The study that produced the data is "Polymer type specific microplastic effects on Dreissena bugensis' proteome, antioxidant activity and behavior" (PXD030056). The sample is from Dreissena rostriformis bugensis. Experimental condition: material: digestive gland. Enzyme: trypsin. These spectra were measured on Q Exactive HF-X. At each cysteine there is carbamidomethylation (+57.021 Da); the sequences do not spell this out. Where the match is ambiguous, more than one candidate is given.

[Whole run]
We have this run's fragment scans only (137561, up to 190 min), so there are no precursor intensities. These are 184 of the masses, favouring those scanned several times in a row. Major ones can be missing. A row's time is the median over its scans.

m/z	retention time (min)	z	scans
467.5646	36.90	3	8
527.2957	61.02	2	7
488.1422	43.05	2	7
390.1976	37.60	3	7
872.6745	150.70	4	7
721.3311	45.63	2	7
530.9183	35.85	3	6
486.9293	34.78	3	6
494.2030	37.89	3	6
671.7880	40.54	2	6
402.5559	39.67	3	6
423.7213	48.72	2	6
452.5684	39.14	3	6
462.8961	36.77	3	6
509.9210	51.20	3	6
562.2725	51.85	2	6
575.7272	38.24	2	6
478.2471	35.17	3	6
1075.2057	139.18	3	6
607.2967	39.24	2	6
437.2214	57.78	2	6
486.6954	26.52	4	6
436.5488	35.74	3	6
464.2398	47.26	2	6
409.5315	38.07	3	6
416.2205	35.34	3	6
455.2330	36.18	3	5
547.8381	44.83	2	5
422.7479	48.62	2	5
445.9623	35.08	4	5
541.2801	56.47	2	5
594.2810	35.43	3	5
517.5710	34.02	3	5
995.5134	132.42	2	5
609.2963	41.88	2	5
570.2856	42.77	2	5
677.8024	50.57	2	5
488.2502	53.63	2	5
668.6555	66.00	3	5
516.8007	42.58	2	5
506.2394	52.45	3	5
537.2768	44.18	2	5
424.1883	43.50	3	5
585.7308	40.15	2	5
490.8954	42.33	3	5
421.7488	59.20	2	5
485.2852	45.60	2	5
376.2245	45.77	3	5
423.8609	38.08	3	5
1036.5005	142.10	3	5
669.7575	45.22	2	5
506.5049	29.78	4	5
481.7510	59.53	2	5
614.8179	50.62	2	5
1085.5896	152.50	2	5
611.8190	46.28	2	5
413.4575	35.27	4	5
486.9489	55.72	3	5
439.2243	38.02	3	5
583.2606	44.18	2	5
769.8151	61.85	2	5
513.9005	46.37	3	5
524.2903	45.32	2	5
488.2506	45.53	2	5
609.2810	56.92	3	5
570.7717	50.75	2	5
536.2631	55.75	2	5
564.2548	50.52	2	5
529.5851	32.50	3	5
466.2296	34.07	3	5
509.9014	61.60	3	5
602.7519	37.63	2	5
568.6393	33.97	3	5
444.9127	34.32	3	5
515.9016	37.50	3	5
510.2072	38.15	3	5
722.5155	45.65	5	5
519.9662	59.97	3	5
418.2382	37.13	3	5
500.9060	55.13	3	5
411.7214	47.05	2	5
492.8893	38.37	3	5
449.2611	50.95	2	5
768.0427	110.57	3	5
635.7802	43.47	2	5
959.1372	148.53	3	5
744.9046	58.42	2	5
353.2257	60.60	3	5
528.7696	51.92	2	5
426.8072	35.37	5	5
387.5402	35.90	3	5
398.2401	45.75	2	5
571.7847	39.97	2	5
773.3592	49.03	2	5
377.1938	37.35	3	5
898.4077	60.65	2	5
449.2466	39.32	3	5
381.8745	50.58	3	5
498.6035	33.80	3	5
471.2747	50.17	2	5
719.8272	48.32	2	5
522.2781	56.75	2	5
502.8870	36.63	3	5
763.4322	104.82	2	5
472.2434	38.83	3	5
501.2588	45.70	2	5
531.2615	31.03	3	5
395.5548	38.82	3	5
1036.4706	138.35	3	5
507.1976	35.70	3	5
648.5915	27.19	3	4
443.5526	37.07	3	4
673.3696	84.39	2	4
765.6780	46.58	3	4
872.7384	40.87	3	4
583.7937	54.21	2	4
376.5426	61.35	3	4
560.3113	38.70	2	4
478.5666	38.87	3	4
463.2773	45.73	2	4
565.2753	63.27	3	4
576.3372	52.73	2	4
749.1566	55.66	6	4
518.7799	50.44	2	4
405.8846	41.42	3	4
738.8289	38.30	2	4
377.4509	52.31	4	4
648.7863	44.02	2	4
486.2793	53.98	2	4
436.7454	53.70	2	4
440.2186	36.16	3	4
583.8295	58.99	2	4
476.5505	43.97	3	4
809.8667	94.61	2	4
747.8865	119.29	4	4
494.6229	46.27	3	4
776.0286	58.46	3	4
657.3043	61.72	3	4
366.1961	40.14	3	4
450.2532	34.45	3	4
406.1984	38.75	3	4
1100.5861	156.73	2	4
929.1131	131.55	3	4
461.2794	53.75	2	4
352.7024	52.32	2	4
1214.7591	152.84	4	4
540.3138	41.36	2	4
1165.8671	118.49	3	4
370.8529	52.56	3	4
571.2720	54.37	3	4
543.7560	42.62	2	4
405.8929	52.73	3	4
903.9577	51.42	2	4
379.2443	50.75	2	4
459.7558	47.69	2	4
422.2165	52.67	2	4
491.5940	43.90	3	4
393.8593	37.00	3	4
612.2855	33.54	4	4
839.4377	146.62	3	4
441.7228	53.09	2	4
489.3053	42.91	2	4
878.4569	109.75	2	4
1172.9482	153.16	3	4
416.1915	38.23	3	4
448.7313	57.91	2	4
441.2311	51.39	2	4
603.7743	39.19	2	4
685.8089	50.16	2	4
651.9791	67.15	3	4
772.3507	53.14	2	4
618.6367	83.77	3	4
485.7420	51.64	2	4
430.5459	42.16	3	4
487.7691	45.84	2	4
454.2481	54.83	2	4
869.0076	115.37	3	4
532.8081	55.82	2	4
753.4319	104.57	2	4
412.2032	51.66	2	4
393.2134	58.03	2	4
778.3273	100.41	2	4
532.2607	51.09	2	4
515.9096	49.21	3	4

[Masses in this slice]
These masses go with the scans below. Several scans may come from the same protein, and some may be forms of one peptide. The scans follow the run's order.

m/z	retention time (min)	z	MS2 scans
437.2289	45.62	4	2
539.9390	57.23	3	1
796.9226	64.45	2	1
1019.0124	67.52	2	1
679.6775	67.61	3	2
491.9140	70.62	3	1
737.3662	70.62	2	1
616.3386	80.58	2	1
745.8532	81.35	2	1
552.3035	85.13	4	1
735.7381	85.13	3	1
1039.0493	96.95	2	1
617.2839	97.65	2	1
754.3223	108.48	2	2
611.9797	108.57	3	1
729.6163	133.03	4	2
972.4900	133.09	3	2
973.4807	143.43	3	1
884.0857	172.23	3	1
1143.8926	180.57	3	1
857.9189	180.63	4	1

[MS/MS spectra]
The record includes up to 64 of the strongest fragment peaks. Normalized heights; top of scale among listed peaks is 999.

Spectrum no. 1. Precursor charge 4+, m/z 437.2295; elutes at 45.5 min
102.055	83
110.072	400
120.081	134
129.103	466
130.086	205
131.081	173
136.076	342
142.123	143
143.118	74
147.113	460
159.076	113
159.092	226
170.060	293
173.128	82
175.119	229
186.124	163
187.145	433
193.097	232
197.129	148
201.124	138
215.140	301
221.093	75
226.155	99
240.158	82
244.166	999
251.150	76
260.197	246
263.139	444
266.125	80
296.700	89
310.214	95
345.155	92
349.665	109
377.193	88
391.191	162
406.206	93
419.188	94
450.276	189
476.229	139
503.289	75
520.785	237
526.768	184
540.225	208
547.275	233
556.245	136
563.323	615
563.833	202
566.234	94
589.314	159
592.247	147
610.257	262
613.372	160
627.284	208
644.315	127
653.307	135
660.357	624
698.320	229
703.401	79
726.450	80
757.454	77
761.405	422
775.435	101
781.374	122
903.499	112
Likeliest peptide: KHQLLEADIAAHEDR - highly likely
Protein: SH3 domain-containing protein (DPMN_194384, A0A9D3XYY4, Dreissena polymorpha)
Ion assignments:
y1: 175.119
y3: 419.188
y4: 556.245
y5: 627.284
y6: 698.320
y6²⁺: 349.665
y7²⁺: 406.206
y5-NH3: 610.257
b3-NH3: 377.193
immonium E: 102.055
immonium H: 110.072

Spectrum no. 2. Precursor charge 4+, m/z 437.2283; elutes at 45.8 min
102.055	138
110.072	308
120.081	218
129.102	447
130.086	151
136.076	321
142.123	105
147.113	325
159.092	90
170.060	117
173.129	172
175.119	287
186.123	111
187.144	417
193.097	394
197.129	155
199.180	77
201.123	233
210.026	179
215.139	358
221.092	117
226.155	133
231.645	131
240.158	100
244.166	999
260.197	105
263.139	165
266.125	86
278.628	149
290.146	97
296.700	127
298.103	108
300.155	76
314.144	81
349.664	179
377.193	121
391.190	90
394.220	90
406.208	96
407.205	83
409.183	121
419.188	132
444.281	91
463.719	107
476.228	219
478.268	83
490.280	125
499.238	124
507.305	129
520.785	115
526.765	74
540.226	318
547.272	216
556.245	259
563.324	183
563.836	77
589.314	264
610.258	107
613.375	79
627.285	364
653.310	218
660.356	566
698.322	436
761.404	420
Same precursor as scan 1 and at about the same time. Shared peaks include that scan's y1, y3, y4, y5, y6, y6²⁺ and y7²⁺.
Likeliest peptide: KHQLLEADIAAHEDR - almost certain
Protein: SH3 domain-containing protein (DPMN_194384, A0A9D3XYY4, Dreissena polymorpha)
Ion assignments:
y1: 175.119
y2: 290.146
y3: 419.188
y4: 556.245
y4²⁺: 278.628
y5: 627.285
y5²⁺: 314.144
y6: 698.322
y6²⁺: 349.664
y7²⁺: 406.208
y8²⁺: 463.719
y9²⁺: 499.238
b3: 394.220
b4: 507.305
y5-NH3: 610.258
b3-NH3: 377.193
b4-NH3: 490.280
internal ADI: 300.155
internal AAHE: 409.183
immonium E: 102.055
immonium H: 110.072

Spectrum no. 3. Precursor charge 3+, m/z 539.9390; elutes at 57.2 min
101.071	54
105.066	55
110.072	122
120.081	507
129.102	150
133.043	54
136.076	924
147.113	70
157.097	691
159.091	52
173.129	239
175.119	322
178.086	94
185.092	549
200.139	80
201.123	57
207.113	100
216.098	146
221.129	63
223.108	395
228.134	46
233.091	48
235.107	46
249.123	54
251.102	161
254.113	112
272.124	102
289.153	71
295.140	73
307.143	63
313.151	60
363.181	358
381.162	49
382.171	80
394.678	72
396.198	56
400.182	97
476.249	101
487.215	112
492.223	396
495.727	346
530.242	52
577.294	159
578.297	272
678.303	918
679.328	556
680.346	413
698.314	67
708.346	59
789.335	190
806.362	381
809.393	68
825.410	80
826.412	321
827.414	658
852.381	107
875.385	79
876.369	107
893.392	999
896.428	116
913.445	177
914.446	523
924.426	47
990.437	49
Likeliest peptide: HQLLEADIAAHEDR - about even
Protein: SH3 domain-containing protein (DPMN_194384, A0A9D3XYY4, Dreissena polymorpha), if the peptide is right
Ion assignments:
y1: 175.119
y6: 698.314
immonium Q: 101.071
immonium H: 110.072

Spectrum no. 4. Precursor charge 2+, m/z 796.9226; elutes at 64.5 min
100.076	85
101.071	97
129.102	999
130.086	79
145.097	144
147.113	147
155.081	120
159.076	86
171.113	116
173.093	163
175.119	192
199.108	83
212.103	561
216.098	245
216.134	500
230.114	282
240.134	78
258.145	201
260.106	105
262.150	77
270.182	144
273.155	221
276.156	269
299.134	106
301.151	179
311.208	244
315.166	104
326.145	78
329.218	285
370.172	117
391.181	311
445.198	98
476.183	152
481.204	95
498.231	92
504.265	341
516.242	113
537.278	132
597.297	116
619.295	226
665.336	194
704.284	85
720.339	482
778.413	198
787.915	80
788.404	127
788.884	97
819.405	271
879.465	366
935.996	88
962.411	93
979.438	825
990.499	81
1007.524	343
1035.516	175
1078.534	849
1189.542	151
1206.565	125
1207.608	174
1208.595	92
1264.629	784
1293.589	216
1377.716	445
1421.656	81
Likeliest peptide: SKLGEAQTLQQFSR - almost certain
Protein: SH3 domain-containing protein (DPMN_194384, A0A9D3XYY4, Dreissena polymorpha)
Ion assignments:
y1: 175.119
y2: 262.150
y4: 537.278
y5: 665.336
y6: 778.413
y7: 879.465
y8: 1007.524
y8²⁺: 504.265
y10: 1207.608
y11: 1264.629
y12: 1377.716
b2: 216.134
b3: 329.218
y8-NH3: 990.499
b2-NH3: 199.108
b3-H2O: 311.208
parent-H2O²⁺: 787.915
parent-NH3²⁺: 788.404
immonium Q: 101.071
Probably co-isolated: ATGASQVCVTDIDEK (2+), giving y1 147.113, b2 173.093, b3 230.114, y2 276.156, b4 301.151, y3 391.181, b6 516.242, y5 619.295, y6 720.339, y7 819.405, y8 979.438, y10 1206.565, y13 1421.656

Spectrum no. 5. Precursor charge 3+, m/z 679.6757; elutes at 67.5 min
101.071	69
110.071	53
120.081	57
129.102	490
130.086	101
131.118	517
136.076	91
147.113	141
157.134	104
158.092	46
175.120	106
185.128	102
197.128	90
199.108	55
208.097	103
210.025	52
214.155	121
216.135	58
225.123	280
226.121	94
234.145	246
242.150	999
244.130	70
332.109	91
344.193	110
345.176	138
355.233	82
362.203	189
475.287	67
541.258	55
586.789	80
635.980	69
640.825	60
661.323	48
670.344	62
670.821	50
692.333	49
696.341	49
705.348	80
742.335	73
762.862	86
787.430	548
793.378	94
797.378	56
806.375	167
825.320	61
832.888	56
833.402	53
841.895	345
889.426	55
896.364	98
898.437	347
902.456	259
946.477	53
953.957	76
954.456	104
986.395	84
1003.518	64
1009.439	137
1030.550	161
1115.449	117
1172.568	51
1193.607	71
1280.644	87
Likeliest peptide: LQIASDESYKDPTNIQSK - almost certain
Protein: SH3 domain-containing protein (DPMN_194384, A0A9D3XYY4, Dreissena polymorpha)
Ion assignments:
y1: 147.113
y2: 234.145
y3: 362.203
y4: 475.287
y7: 787.430
y8: 902.456
y9: 1030.550
y10: 1193.607
y11: 1280.644
y11²⁺: 640.825
y12²⁺: 705.348
y13²⁺: 762.862
y14²⁺: 806.375
y15²⁺: 841.895
y16²⁺: 898.437
b2: 242.150
b3: 355.233
y1-H2O: 129.102
y1-NH3: 130.086
y2-H2O: 216.135
y3-H2O: 344.193
y3-NH3: 345.176
y12-H2O²⁺: 696.341
y14-H2O²⁺: 797.378
y15-H2O²⁺: 832.888
y16-H2O²⁺: 889.426
y17-NH3²⁺: 953.957
b2-NH3: 225.123
a2: 214.155
internal IA-CO: 157.134
internal IA: 185.128
internal PT: 199.108
internal KD: 244.130
internal SDE: 332.109
immonium Q: 101.071
immonium Y: 136.076
y17-NH3²⁺ iso1: 954.456

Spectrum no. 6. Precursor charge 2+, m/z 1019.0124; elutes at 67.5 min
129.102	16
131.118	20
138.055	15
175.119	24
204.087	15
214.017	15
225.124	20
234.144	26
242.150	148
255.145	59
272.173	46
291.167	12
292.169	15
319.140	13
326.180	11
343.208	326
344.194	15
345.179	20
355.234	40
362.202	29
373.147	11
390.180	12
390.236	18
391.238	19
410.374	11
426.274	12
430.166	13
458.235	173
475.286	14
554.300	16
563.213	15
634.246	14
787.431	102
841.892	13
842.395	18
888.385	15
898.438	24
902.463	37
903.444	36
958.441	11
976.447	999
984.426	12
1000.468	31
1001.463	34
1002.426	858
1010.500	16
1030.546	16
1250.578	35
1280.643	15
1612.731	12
Same neutral mass as scan 5, at another charge and at about the same time. The peaks in common include that scan's y3, y4, y7, y8, y9, y11, y15²⁺ and y16²⁺.
Likeliest peptide: LQIASDESYKDPTNIQSK - almost certain
Protein: SH3 domain-containing protein (DPMN_194384, A0A9D3XYY4, Dreissena polymorpha)
Ion assignments:
y2: 234.144
y3: 362.202
y4: 475.286
y7: 787.431
y8: 902.463
y9: 1030.546
y11: 1280.643
y15²⁺: 841.892
y16²⁺: 898.438
b2: 242.150
b3: 355.234
b4: 426.274
b11: 1250.578
y1-H2O: 129.102
y3-H2O: 344.194
y3-NH3: 345.179
b2-NH3: 225.124
parent-NH3²⁺: 1010.500
y15²⁺ iso1: 842.395

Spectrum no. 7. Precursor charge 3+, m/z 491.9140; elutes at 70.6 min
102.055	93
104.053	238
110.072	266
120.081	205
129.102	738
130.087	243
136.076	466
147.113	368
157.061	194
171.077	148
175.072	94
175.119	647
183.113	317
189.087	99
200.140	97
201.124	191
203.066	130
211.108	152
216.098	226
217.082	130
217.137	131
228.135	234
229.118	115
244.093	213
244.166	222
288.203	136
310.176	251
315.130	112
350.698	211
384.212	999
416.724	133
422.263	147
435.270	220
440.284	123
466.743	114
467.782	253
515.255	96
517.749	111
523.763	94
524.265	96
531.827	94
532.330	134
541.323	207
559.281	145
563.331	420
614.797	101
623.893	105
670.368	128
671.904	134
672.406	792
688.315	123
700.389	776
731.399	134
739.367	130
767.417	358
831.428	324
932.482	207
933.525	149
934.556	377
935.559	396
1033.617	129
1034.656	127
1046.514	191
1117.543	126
Likeliest peptide: LNEANTMHQFLR - almost certain
Protein: SH3 domain-containing protein (DPMN_194384, A0A9D3XYY4, Dreissena polymorpha)
Ion assignments:
y1: 175.119
y2: 288.203
y3: 435.270
y4: 563.331
y5: 700.389
y5²⁺: 350.698
y6: 831.428
y7: 932.482
y7²⁺: 466.743
y8: 1046.514
y8²⁺: 523.763
y9: 1117.543
y9²⁺: 559.281
b2: 228.135
y8-NH3²⁺: 515.255
y10-H2O²⁺: 614.797
b2-NH3: 211.108
a2: 200.140
internal NEA: 315.130
immonium E: 102.055
immonium M: 104.053
immonium H: 110.072
immonium F: 120.081
y8²⁺ iso1: 524.265

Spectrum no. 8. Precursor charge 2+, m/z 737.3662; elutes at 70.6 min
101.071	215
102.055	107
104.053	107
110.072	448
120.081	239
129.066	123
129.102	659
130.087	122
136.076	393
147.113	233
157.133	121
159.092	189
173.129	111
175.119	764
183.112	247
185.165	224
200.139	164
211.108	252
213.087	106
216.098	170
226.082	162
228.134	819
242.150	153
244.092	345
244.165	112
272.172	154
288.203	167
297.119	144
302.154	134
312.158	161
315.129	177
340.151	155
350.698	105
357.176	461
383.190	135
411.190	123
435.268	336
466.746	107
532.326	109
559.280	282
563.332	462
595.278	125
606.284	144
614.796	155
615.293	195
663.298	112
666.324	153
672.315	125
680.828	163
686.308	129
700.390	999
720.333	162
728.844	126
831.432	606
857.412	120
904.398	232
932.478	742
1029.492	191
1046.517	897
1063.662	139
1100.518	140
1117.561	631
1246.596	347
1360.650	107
Same neutral mass as scan 7, in a different charge state and at about the same time. Shared peaks include that scan's y4, y5, y6, y7, y7²⁺, y8, y9 and y9²⁺.
Likeliest peptide: LNEANTMHQFLR - almost certain
Protein: SH3 domain-containing protein (DPMN_194384, A0A9D3XYY4, Dreissena polymorpha)
Ion assignments:
y1: 175.119
y2: 288.203
y3: 435.268
y4: 563.332
y5: 700.390
y6: 831.432
y7: 932.478
y7²⁺: 466.746
y8: 1046.517
y9: 1117.561
y9²⁺: 559.280
y10: 1246.596
y11: 1360.650
y11²⁺: 680.828
b2: 228.134
b3: 357.176
y8-NH3: 1029.492
y9-NH3: 1100.518
y10-H2O²⁺: 614.796
y10-NH3²⁺: 615.293
y11-NH3²⁺: 672.315
b2-NH3: 211.108
b3-NH3: 340.151
b4-NH3: 411.190
a2: 200.139
parent-NH3²⁺: 728.844
internal NT: 216.098
internal NE-H2O: 226.082
internal NE: 244.092
internal NEA-H2O: 297.119
internal NEA: 315.129
immonium Q: 101.071
immonium E: 102.055
immonium M: 104.053
immonium H: 110.072
immonium F: 120.081

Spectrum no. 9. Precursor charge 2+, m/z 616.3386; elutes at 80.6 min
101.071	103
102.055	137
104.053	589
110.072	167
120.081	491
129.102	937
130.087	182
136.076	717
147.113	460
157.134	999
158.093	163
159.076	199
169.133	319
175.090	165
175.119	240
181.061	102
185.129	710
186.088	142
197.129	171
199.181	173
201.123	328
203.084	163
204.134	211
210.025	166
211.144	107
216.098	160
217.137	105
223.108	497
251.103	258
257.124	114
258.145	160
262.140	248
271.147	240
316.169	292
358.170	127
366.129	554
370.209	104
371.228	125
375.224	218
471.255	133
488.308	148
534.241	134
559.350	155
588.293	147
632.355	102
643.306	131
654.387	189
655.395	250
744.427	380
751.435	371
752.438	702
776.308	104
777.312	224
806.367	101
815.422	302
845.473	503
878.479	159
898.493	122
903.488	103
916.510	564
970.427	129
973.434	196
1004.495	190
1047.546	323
Likeliest peptide: ALMATGQALIDK - almost certain
Protein: SH3 domain-containing protein (DPMN_194384, A0A9D3XYY4, Dreissena polymorpha)
Ion assignments:
y1: 147.113
y2: 262.140
y3: 375.224
y4: 488.308
y5: 559.350
y7: 744.427
y8: 845.473
y9: 916.510
y10: 1047.546
b2: 185.129
b3: 316.169
y1-H2O: 129.102
y1-NH3: 130.087
y9-H2O: 898.493
a2: 157.134
internal GQA: 257.124
internal ATGQ: 358.170
internal GQAL: 370.209
immonium Q: 101.071
immonium M: 104.053

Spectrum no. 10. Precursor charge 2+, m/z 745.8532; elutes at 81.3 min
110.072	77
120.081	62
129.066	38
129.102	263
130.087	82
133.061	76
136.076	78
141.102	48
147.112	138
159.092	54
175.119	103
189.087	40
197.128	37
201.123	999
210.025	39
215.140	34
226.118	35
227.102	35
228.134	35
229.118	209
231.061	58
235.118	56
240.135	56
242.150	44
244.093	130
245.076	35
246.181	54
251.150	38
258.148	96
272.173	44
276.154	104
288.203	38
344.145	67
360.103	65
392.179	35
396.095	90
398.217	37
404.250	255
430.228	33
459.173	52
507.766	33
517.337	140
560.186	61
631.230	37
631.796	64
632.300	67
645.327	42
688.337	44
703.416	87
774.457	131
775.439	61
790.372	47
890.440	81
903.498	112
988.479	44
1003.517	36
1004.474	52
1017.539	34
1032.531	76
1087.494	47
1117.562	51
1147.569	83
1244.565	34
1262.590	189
Likeliest peptide: DIDDEEAWIKEK - almost certain
Protein: SH3 domain-containing protein (DPMN_194384, A0A9D3XYY4, Dreissena polymorpha)
Ion assignments:
y1: 147.112
y2: 276.154
y3: 404.250
y4: 517.337
y5: 703.416
y6: 774.457
y7: 903.498
y8: 1032.531
y9: 1147.569
y10: 1262.590
y10²⁺: 631.796
y11²⁺: 688.337
b2: 229.118
b3: 344.145
b4: 459.173
y1-H2O: 129.102
y1-NH3: 130.087
y2-H2O: 258.148
y8-H2O²⁺: 507.766
y10-H2O: 1244.565
a2: 201.123
internal DD: 231.061
internal DE: 245.076
internal DDE: 360.103
immonium W: 159.092
y10²⁺ iso1: 632.300

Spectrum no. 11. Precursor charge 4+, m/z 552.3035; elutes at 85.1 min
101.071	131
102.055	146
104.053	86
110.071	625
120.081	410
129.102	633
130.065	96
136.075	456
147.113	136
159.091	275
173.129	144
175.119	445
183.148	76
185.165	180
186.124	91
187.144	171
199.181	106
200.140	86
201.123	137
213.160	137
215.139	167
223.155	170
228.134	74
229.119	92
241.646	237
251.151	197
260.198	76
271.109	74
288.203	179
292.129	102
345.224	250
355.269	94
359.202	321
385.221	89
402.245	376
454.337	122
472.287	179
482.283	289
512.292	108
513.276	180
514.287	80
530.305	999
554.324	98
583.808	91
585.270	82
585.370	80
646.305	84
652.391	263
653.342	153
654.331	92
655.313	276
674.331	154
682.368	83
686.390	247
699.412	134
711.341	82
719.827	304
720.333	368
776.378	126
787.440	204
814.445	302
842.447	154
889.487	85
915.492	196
Likeliest peptide: KLLVGSEDYGKDLTGVQNLR picked at isotope +1 - almost certain
Protein: SH3 domain-containing protein (DPMN_194384, A0A9D3XYY4, Dreissena polymorpha)
Ion assignments:
y1: 175.119
y2: 288.203
y3: 402.245
y4: 530.305
y6: 686.390
y7: 787.440
y12²⁺: 682.368
b3: 355.269
b4: 454.337
b8: 842.447
b12²⁺: 653.342
y3-NH3: 385.221
y4-H2O: 512.292
y4-NH3: 513.276
immonium Q: 101.071
immonium E: 102.055
immonium Y: 136.075

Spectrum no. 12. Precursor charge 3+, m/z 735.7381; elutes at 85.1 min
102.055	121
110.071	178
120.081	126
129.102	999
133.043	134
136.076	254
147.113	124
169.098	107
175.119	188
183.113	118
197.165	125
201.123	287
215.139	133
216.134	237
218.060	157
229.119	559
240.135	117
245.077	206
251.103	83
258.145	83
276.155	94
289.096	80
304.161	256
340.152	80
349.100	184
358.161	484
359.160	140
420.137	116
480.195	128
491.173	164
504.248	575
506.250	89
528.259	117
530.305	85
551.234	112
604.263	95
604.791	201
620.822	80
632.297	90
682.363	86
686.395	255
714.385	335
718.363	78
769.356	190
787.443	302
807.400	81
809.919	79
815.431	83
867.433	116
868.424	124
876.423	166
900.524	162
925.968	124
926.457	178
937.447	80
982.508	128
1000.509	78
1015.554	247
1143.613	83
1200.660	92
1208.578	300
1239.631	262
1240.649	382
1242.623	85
Likeliest peptide: KLLVGSEDYGKDLTGVQNLR - highly likely
Protein: SH3 domain-containing protein (DPMN_194384, A0A9D3XYY4, Dreissena polymorpha)
Ion assignments:
y1: 175.119
y4: 530.305
y6: 686.395
y7: 787.443
y8: 900.524
y9: 1015.554
y11: 1200.660
y17²⁺: 925.968
y18²⁺: 982.508
y16-H2O²⁺: 867.433
immonium E: 102.055
immonium Y: 136.076
Probably co-isolated: LDEIDYSKPAAGQTPLPMEK (3+), giving y1 147.113, b2 229.119, y2 276.155, b3 358.161, y4 504.248, y6 714.385, y7 815.431, y9 1000.509

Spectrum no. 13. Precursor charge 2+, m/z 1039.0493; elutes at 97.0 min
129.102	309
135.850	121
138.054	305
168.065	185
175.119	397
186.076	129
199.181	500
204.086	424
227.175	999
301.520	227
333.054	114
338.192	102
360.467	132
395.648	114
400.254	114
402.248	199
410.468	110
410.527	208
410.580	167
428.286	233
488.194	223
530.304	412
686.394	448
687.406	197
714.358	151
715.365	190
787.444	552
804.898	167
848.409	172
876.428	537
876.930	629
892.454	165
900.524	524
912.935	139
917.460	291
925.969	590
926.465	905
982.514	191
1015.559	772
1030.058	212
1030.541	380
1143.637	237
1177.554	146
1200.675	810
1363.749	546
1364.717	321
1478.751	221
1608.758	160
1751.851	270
Compared with scan 12, this peptide measures about 128.11 Da lighter. Shared peaks include that scan's y4, y6, y7, y8, y9, y11, y17²⁺ and y18²⁺.
Likeliest peptide: LLVGSEDYGKDLTGVQNLR - almost certain
Protein: SH3 domain-containing protein (DPMN_194384, A0A9D3XYY4, Dreissena polymorpha)
Ion assignments:
y1: 175.119
y3: 402.248
y4: 530.304
y6: 686.394
y7: 787.444
y8: 900.524
y9: 1015.559
y10: 1143.637
y11: 1200.675
y12: 1363.749
y13: 1478.751
y16: 1751.851
y16²⁺: 876.428
y17²⁺: 925.969
y18²⁺: 982.514
b2: 227.175
b7: 714.358
b11: 1177.554
y17-NH3²⁺: 917.460
a2: 199.181
parent-H2O²⁺: 1030.058
parent-NH3²⁺: 1030.541
y16²⁺ iso1: 876.930
y17²⁺ iso1: 926.465

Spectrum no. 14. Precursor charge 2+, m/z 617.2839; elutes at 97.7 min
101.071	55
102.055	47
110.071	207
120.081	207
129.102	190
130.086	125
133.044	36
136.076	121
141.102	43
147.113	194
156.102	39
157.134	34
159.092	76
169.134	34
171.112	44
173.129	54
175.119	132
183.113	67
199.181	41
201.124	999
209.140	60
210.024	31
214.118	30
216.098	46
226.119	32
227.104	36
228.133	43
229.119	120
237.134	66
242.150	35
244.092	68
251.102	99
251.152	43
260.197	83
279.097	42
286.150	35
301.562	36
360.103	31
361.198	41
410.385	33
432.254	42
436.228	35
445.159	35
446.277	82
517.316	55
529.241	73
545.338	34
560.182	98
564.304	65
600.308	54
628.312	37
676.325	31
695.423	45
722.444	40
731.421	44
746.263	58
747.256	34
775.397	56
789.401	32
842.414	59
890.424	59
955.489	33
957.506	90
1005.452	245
Compared with scan 10, this peptide measures about 257.14 Da lighter. The peaks in common include that scan's b2 and y1. Shifted by that mass: scan 10's y4 to 260.197 (y2 here), y5 to 446.277 (y3 here), y6 to 517.316 (y4 here), y8 to 775.397 (y6 here), y9 to 890.424 (y7 here).
Likeliest peptide: DIDDEEAWIK - almost certain
Protein: SH3 domain-containing protein (DPMN_194384, A0A9D3XYY4, Dreissena polymorpha)
Ion assignments:
y1: 147.113
y2: 260.197
y3: 446.277
y4: 517.316
y6: 775.397
y7: 890.424
y8: 1005.452
b2: 229.119
y1-H2O: 129.102
y1-NH3: 130.086
a2: 201.124
internal DDE: 360.103
internal DEEA: 445.159
immonium E: 102.055
immonium W: 159.092

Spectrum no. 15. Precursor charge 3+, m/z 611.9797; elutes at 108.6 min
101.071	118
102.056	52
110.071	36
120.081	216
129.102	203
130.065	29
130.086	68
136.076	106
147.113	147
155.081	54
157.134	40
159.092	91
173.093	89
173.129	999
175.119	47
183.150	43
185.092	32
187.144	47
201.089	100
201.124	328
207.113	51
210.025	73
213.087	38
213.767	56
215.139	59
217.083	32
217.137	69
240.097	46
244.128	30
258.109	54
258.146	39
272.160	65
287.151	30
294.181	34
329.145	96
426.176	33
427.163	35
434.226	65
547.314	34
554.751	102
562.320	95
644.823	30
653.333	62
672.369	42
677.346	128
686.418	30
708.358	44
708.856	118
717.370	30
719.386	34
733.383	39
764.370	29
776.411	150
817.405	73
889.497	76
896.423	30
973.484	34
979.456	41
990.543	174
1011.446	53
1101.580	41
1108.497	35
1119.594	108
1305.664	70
Likeliest peptide: SLAEQWETLVDKSAEK - almost certain
Protein: SH3 domain-containing protein (DPMN_194384, A0A9D3XYY4, Dreissena polymorpha)
Ion assignments:
y1: 147.113
y4: 434.226
y5: 562.320
y6: 677.346
y7: 776.411
y8: 889.497
y9: 990.543
y10: 1119.594
y11: 1305.664
y11²⁺: 653.333
y12²⁺: 717.370
y14²⁺: 817.405
b2: 201.124
b3: 272.160
y1-H2O: 129.102
y1-NH3: 130.086
y2-H2O: 258.146
y10-H2O: 1101.580
y11-NH3²⁺: 644.823
y12-H2O²⁺: 708.358
y12-NH3²⁺: 708.856
a2: 173.129
internal TL-CO: 187.144
internal TL: 215.139
internal EQ-H2O: 240.097
internal DK: 244.128
internal EQ: 258.109
internal AEQ: 329.145
immonium Q: 101.071
immonium E: 102.056
immonium W: 159.092

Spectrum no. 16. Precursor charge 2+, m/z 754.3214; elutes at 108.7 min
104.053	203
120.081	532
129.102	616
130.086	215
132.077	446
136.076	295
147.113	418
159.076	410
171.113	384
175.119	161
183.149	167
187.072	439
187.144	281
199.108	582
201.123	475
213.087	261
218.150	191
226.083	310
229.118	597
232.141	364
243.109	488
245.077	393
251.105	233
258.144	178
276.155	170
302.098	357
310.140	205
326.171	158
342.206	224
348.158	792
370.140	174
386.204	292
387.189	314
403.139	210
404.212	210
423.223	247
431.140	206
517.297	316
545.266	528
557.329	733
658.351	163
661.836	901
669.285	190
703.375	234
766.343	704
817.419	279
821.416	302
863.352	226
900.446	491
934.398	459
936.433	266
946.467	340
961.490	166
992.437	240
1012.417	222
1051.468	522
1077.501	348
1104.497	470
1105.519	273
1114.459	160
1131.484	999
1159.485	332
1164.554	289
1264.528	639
Likeliest peptide: DADEMENWLQEK - almost certain
Protein: SH3 domain-containing protein (DPMN_194384, A0A9D3XYY4, Dreissena polymorpha)
Ion assignments:
y1: 147.113
y2: 276.155
y3: 404.212
y4: 517.297
y5: 703.375
y6: 817.419
y7: 946.467
y8: 1077.501
b2: 187.072
b3: 302.098
b4: 431.140
y1-H2O: 129.102
y1-NH3: 130.086
y2-H2O: 258.144
y3-H2O: 386.204
y3-NH3: 387.189
a2: 159.076
immonium M: 104.053

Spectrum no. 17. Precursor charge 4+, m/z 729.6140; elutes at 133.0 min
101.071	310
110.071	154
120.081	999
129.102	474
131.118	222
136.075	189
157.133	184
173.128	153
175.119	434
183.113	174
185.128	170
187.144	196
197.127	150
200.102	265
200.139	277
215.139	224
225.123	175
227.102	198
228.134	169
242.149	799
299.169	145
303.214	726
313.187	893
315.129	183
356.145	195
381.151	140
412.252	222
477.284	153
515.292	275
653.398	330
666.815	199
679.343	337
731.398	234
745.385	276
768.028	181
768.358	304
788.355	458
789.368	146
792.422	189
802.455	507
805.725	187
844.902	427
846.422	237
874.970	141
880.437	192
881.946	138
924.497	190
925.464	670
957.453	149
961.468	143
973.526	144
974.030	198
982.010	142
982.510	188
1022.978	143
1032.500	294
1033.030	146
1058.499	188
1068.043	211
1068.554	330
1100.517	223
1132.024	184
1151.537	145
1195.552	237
Likeliest peptide: IQALQVFADQLIGGEHYDADAIEDKR - highly likely
Protein: SH3 domain-containing protein (DPMN_194384, A0A9D3XYY4, Dreissena polymorpha)
Ion assignments:
y1: 175.119
y2: 303.214
y6: 731.398
y7: 846.422
y9: 1032.500
y10: 1195.552
y11²⁺: 666.815
y14²⁺: 788.355
y15²⁺: 844.902
y18²⁺: 1022.978
y19²⁺: 1058.499
y20²⁺: 1132.024
b2: 242.149
b3: 313.187
b6: 653.398
b2-NH3: 225.123
internal AL-CO: 157.133
internal AL: 185.128
internal QA: 200.102
internal QV-CO: 200.139
internal QV: 228.134
internal ADQ: 315.129
internal GGEH: 381.151
internal ALQV: 412.252
immonium Q: 101.071
immonium H: 110.071
immonium F: 120.081
immonium Y: 136.075

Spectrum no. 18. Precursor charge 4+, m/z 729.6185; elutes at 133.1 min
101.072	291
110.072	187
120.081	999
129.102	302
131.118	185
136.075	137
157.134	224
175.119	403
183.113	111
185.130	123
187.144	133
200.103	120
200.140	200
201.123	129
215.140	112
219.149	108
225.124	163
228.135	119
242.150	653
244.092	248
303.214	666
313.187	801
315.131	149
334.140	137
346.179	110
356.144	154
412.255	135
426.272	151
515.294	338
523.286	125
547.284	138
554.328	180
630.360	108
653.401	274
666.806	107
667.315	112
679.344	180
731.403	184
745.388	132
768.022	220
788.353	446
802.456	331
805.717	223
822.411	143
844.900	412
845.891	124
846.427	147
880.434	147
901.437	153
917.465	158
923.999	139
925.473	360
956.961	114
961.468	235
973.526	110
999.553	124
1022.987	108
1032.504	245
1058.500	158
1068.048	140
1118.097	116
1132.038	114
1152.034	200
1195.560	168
Same precursor as scan 17 and at about the same time. The peaks in common include that scan's y9, y10, y11²⁺, y14²⁺, y15²⁺, y18²⁺, y19²⁺ and y20²⁺.
Likeliest peptide: IQALQVFADQLIGGEHYDADAIEDKR - almost certain
Protein: SH3 domain-containing protein (DPMN_194384, A0A9D3XYY4, Dreissena polymorpha)
Ion assignments:
y1: 175.119
y2: 303.214
y4: 547.284
y6: 731.403
y7: 846.427
y8: 917.465
y9: 1032.504
y10: 1195.560
y11²⁺: 666.806
y14²⁺: 788.353
y15²⁺: 844.900
y16²⁺: 901.437
y18²⁺: 1022.987
y19²⁺: 1058.500
y20²⁺: 1132.038
b2: 242.150
b3: 313.187
b4: 426.272
b5: 554.328
b6: 653.401
y17-NH3²⁺: 956.961
b2-NH3: 225.124
internal AL-CO: 157.134
internal AL: 185.130
internal QA: 200.103
internal QV-CO: 200.140
internal QV: 228.135
internal DQ: 244.092
internal ADQ: 315.131
internal FAD: 334.140
internal ALQV: 412.255
immonium Q: 101.072
immonium H: 110.072
immonium F: 120.081
immonium Y: 136.075

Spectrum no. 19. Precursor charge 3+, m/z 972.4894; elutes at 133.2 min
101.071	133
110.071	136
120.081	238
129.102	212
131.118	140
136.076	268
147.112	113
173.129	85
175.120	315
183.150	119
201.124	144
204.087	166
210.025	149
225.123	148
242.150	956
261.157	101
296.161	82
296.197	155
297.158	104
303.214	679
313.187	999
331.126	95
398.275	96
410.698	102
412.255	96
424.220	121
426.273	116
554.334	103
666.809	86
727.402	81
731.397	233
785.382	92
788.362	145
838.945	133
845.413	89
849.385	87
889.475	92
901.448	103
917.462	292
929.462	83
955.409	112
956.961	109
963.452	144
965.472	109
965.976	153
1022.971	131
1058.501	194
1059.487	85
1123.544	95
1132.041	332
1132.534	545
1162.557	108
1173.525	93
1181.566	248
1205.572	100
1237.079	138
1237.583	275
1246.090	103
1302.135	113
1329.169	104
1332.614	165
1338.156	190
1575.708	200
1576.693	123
Same neutral mass as scan 18, at another charge and at about the same time. Shared peaks include that scan's y6, y8, y11²⁺, y14²⁺, y16²⁺, y18²⁺, y19²⁺ and y20²⁺.
Likeliest peptide: IQALQVFADQLIGGEHYDADAIEDKR - almost certain
Protein: SH3 domain-containing protein (DPMN_194384, A0A9D3XYY4, Dreissena polymorpha)
Ion assignments:
y1: 175.120
y2: 303.214
y6: 731.397
y8: 917.462
y11: 1332.614
y11²⁺: 666.809
y14: 1575.708
y14²⁺: 788.362
y16²⁺: 901.448
y17²⁺: 965.472
y18²⁺: 1022.971
y19²⁺: 1058.501
y20²⁺: 1132.041
y21²⁺: 1181.566
y23²⁺: 1302.135
b2: 242.150
b3: 313.187
b4: 426.273
b5: 554.334
y17-NH3²⁺: 956.961
y22-NH3²⁺: 1237.079
y24-NH3²⁺: 1329.169
b2-NH3: 225.123
b3-NH3: 296.161
a4: 398.275
internal ALQV: 412.255
immonium Q: 101.071
immonium H: 110.071
immonium F: 120.081
immonium Y: 136.076
y17²⁺ iso1: 965.976
y20²⁺ iso1: 1132.534
y22-NH3²⁺ iso1: 1237.583

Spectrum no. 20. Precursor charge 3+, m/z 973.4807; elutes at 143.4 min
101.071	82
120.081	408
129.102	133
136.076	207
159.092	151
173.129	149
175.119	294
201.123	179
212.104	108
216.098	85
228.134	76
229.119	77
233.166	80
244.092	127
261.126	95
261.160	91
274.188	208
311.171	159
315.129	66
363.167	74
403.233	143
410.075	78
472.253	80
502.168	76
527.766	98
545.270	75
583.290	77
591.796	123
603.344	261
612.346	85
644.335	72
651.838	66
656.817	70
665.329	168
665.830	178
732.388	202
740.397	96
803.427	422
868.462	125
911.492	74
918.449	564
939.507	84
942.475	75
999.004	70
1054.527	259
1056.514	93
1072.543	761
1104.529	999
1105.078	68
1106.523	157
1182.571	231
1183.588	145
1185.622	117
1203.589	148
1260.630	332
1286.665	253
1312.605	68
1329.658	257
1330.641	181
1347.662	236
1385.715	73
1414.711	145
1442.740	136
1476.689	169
Likeliest peptide: IRDLNQQADQFIESGVWDAESIEVR - almost certain
Protein: SH3 domain-containing protein (DPMN_194384, A0A9D3XYY4, Dreissena polymorpha)
Ion assignments:
y1: 175.119
y2: 274.188
y3: 403.233
y5: 603.344
y6: 732.388
y7: 803.427
y8: 918.449
y9: 1104.529
y10: 1203.589
y11: 1260.630
y12: 1347.662
y13: 1476.689
b5: 612.346
b6: 740.397
b7: 868.462
b8: 939.507
b9: 1054.527
b9²⁺: 527.766
b10: 1182.571
b10²⁺: 591.796
b11: 1329.658
b11²⁺: 665.329
b12: 1442.740
y12-NH3: 1330.641
b10-NH3²⁺: 583.290
b11-NH3: 1312.605
b11-NH3²⁺: 656.817
internal SI-CO: 173.129
internal SI: 201.123
internal DQ-CO: 216.098
internal LN: 228.134
internal DL: 229.119
internal FI-CO: 233.166
internal DQ: 244.092
internal FI: 261.160
internal QAD: 315.129
immonium Q: 101.071
immonium F: 120.081
immonium W: 159.092
b11²⁺ iso1: 665.830

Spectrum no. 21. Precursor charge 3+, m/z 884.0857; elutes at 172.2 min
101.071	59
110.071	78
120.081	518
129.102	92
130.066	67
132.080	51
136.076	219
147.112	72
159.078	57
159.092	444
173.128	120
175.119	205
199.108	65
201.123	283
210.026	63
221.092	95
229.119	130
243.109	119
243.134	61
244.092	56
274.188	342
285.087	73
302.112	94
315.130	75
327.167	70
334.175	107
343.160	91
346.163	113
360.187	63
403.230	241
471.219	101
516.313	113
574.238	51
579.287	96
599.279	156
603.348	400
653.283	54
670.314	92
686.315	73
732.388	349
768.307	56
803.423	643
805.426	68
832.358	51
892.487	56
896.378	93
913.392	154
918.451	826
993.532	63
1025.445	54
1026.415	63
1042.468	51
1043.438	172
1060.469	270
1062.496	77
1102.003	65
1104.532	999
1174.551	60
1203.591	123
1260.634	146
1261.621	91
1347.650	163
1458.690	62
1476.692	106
Likeliest peptide: DLNQQADQFIESGVWDAESIEVR picked at isotope +1 - almost certain
Protein: SH3 domain-containing protein (DPMN_194384, A0A9D3XYY4, Dreissena polymorpha)
Ion assignments:
y1: 175.119
y2: 274.188
y3: 403.230
y4: 516.313
y5: 603.348
y6: 732.388
y7: 803.423
y8: 918.451
y9: 1104.532
y10: 1203.591
y12: 1347.650
y13: 1476.692
b2: 229.119
b3: 343.160
b4: 471.219
b5: 599.279
b6: 670.314
b8: 913.392
b9: 1060.469
y13-H2O: 1458.690
b6-NH3: 653.283
b7-NH3: 768.307
b8-NH3: 896.378
b9-H2O: 1042.468
b9-NH3: 1043.438
a2: 201.123
internal NQ: 243.109
internal IE: 243.134
internal DQ: 244.092
internal WD: 302.112
internal QAD: 315.130
immonium Q: 101.071
immonium F: 120.081
immonium W: 159.092

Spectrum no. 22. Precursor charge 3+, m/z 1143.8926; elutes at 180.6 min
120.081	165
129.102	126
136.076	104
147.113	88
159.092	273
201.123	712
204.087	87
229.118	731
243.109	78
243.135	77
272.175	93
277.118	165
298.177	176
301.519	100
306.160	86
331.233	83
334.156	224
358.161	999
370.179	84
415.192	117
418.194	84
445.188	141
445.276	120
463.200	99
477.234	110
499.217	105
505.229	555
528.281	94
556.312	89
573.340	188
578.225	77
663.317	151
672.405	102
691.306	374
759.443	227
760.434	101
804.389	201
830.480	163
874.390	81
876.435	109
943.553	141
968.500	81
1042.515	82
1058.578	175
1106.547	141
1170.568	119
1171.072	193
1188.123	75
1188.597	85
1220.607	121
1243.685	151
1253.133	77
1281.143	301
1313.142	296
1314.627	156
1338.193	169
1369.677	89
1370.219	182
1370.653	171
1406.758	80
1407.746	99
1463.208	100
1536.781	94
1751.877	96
Likeliest peptide: DIEFWLGEVEQM[Oxidation]LASEEYGKDLASVQNLAK picked at isotope +1 - almost certain
Protein: SH3 domain-containing protein (DPMN_194384, A0A9D3XYY4, Dreissena polymorpha)
Ion assignments:
y1: 147.113
y3: 331.233
y4: 445.276
y5: 573.340
y6: 672.405
y7: 759.443
y8: 830.480
y9: 943.553
y10: 1058.578
y12: 1243.685
y13: 1406.758
y16: 1751.877
y16²⁺: 876.435
y18²⁺: 968.500
y21²⁺: 1170.568
y24²⁺: 1313.142
y25²⁺: 1369.677
b2: 229.118
b3: 358.161
b4: 505.229
b5: 691.306
b6: 804.389
y1-H2O: 129.102
y5-NH3: 556.312
y24-CH4SO²⁺: 1281.143
a2: 201.123
a4: 477.234
a5: 663.317
internal QN: 243.109
internal IE: 243.135
internal EF: 277.118
internal FW-CO: 306.160
internal FW: 334.156
internal EFW-H2O: 445.188
internal EFW: 463.200
immonium F: 120.081
immonium Y: 136.076
immonium W: 159.092
y21²⁺ iso1: 1171.072

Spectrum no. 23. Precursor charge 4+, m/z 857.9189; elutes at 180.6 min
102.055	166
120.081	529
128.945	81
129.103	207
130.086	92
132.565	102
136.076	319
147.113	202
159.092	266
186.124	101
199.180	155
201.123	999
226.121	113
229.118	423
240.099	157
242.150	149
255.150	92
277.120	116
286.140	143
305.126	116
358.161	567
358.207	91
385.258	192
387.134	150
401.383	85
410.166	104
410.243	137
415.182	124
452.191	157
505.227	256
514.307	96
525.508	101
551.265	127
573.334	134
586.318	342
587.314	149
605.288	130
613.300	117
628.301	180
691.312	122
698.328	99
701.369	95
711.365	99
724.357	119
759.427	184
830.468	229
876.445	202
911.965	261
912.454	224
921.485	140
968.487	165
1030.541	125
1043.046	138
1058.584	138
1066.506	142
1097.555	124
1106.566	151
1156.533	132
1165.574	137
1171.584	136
Likeliest peptide: DIEFWLGEVEQM[Oxidation]LASEEYGKDLASVQNLAK - highly likely
Protein: SH3 domain-containing protein (DPMN_194384, A0A9D3XYY4, Dreissena polymorpha)
Ion assignments:
y1: 147.113
y5: 573.334
y7: 759.427
y8: 830.468
y10: 1058.584
y16²⁺: 876.445
y17²⁺: 911.965
y18²⁺: 968.487
b2: 229.118
b3: 358.161
b4: 505.227
b5: 691.312
y1-H2O: 129.103
y1-NH3: 130.086
y20-NH3²⁺: 1097.555
a2: 201.123
internal GK: 186.124
internal EF: 277.120
internal GEV: 286.140
internal GEVE: 415.182
immonium E: 102.055
immonium F: 120.081
immonium Y: 136.076
immonium W: 159.092

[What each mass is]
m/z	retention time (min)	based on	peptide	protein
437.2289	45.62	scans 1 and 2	KHQLLEADIAAHEDR	SH3 domain-containing protein (A0A9D3XYY4)
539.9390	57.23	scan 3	HQLLEADIAAHEDR (uncertain)	SH3 domain-containing protein (A0A9D3XYY4), if the peptide is right
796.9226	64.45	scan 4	SKLGEAQTLQQFSR	SH3 domain-containing protein (A0A9D3XYY4)
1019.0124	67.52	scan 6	LQIASDESYKDPTNIQSK	SH3 domain-containing protein (A0A9D3XYY4)
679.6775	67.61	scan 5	LQIASDESYKDPTNIQSK	SH3 domain-containing protein (A0A9D3XYY4)
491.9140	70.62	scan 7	LNEANTMHQFLR	SH3 domain-containing protein (A0A9D3XYY4)
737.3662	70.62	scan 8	LNEANTMHQFLR	SH3 domain-containing protein (A0A9D3XYY4)
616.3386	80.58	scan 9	ALMATGQALIDK	SH3 domain-containing protein (A0A9D3XYY4)
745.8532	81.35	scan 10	DIDDEEAWIKEK	SH3 domain-containing protein (A0A9D3XYY4)
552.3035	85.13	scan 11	KLLVGSEDYGKDLTGVQNLR picked at isotope +1	SH3 domain-containing protein (A0A9D3XYY4)
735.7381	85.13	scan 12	KLLVGSEDYGKDLTGVQNLR	SH3 domain-containing protein (A0A9D3XYY4)
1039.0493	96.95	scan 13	LLVGSEDYGKDLTGVQNLR	SH3 domain-containing protein (A0A9D3XYY4)
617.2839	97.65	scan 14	DIDDEEAWIK	SH3 domain-containing protein (A0A9D3XYY4)
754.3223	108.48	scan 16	DADEMENWLQEK	SH3 domain-containing protein (A0A9D3XYY4)
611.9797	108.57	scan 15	SLAEQWETLVDKSAEK	SH3 domain-containing protein (A0A9D3XYY4)
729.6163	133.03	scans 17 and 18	IQALQVFADQLIGGEHYDADAIEDKR	SH3 domain-containing protein (A0A9D3XYY4)
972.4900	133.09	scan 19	IQALQVFADQLIGGEHYDADAIEDKR	SH3 domain-containing protein (A0A9D3XYY4)
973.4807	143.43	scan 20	IRDLNQQADQFIESGVWDAESIEVR	SH3 domain-containing protein (A0A9D3XYY4)
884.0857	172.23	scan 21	DLNQQADQFIESGVWDAESIEVR picked at isotope +1	SH3 domain-containing protein (A0A9D3XYY4)
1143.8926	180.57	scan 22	DIEFWLGEVEQM[Oxidation]LASEEYGKDLASVQNLAK picked at isotope +1	SH3 domain-containing protein (A0A9D3XYY4)
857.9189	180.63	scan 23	DIEFWLGEVEQM[Oxidation]LASEEYGKDLASVQNLAK	SH3 domain-containing protein (A0A9D3XYY4)

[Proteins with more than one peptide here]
- Scans 1, 2, 4, 5, 6, 7, 8, 9, 10, 11, 12, 13, 14, 15, 16, 17, 18, 19, 20, 21, 22 and 23: 15 peptides of SH3 domain-containing protein (DPMN_194384, A0A9D3XYY4, Dreissena polymorpha). These scans cover residues 1152-1177, 1196-1239, 1259-1270, 1286-1301, 1320-1389 and 1411-1454 of its 1925 residues. Scan 3 may belong here too.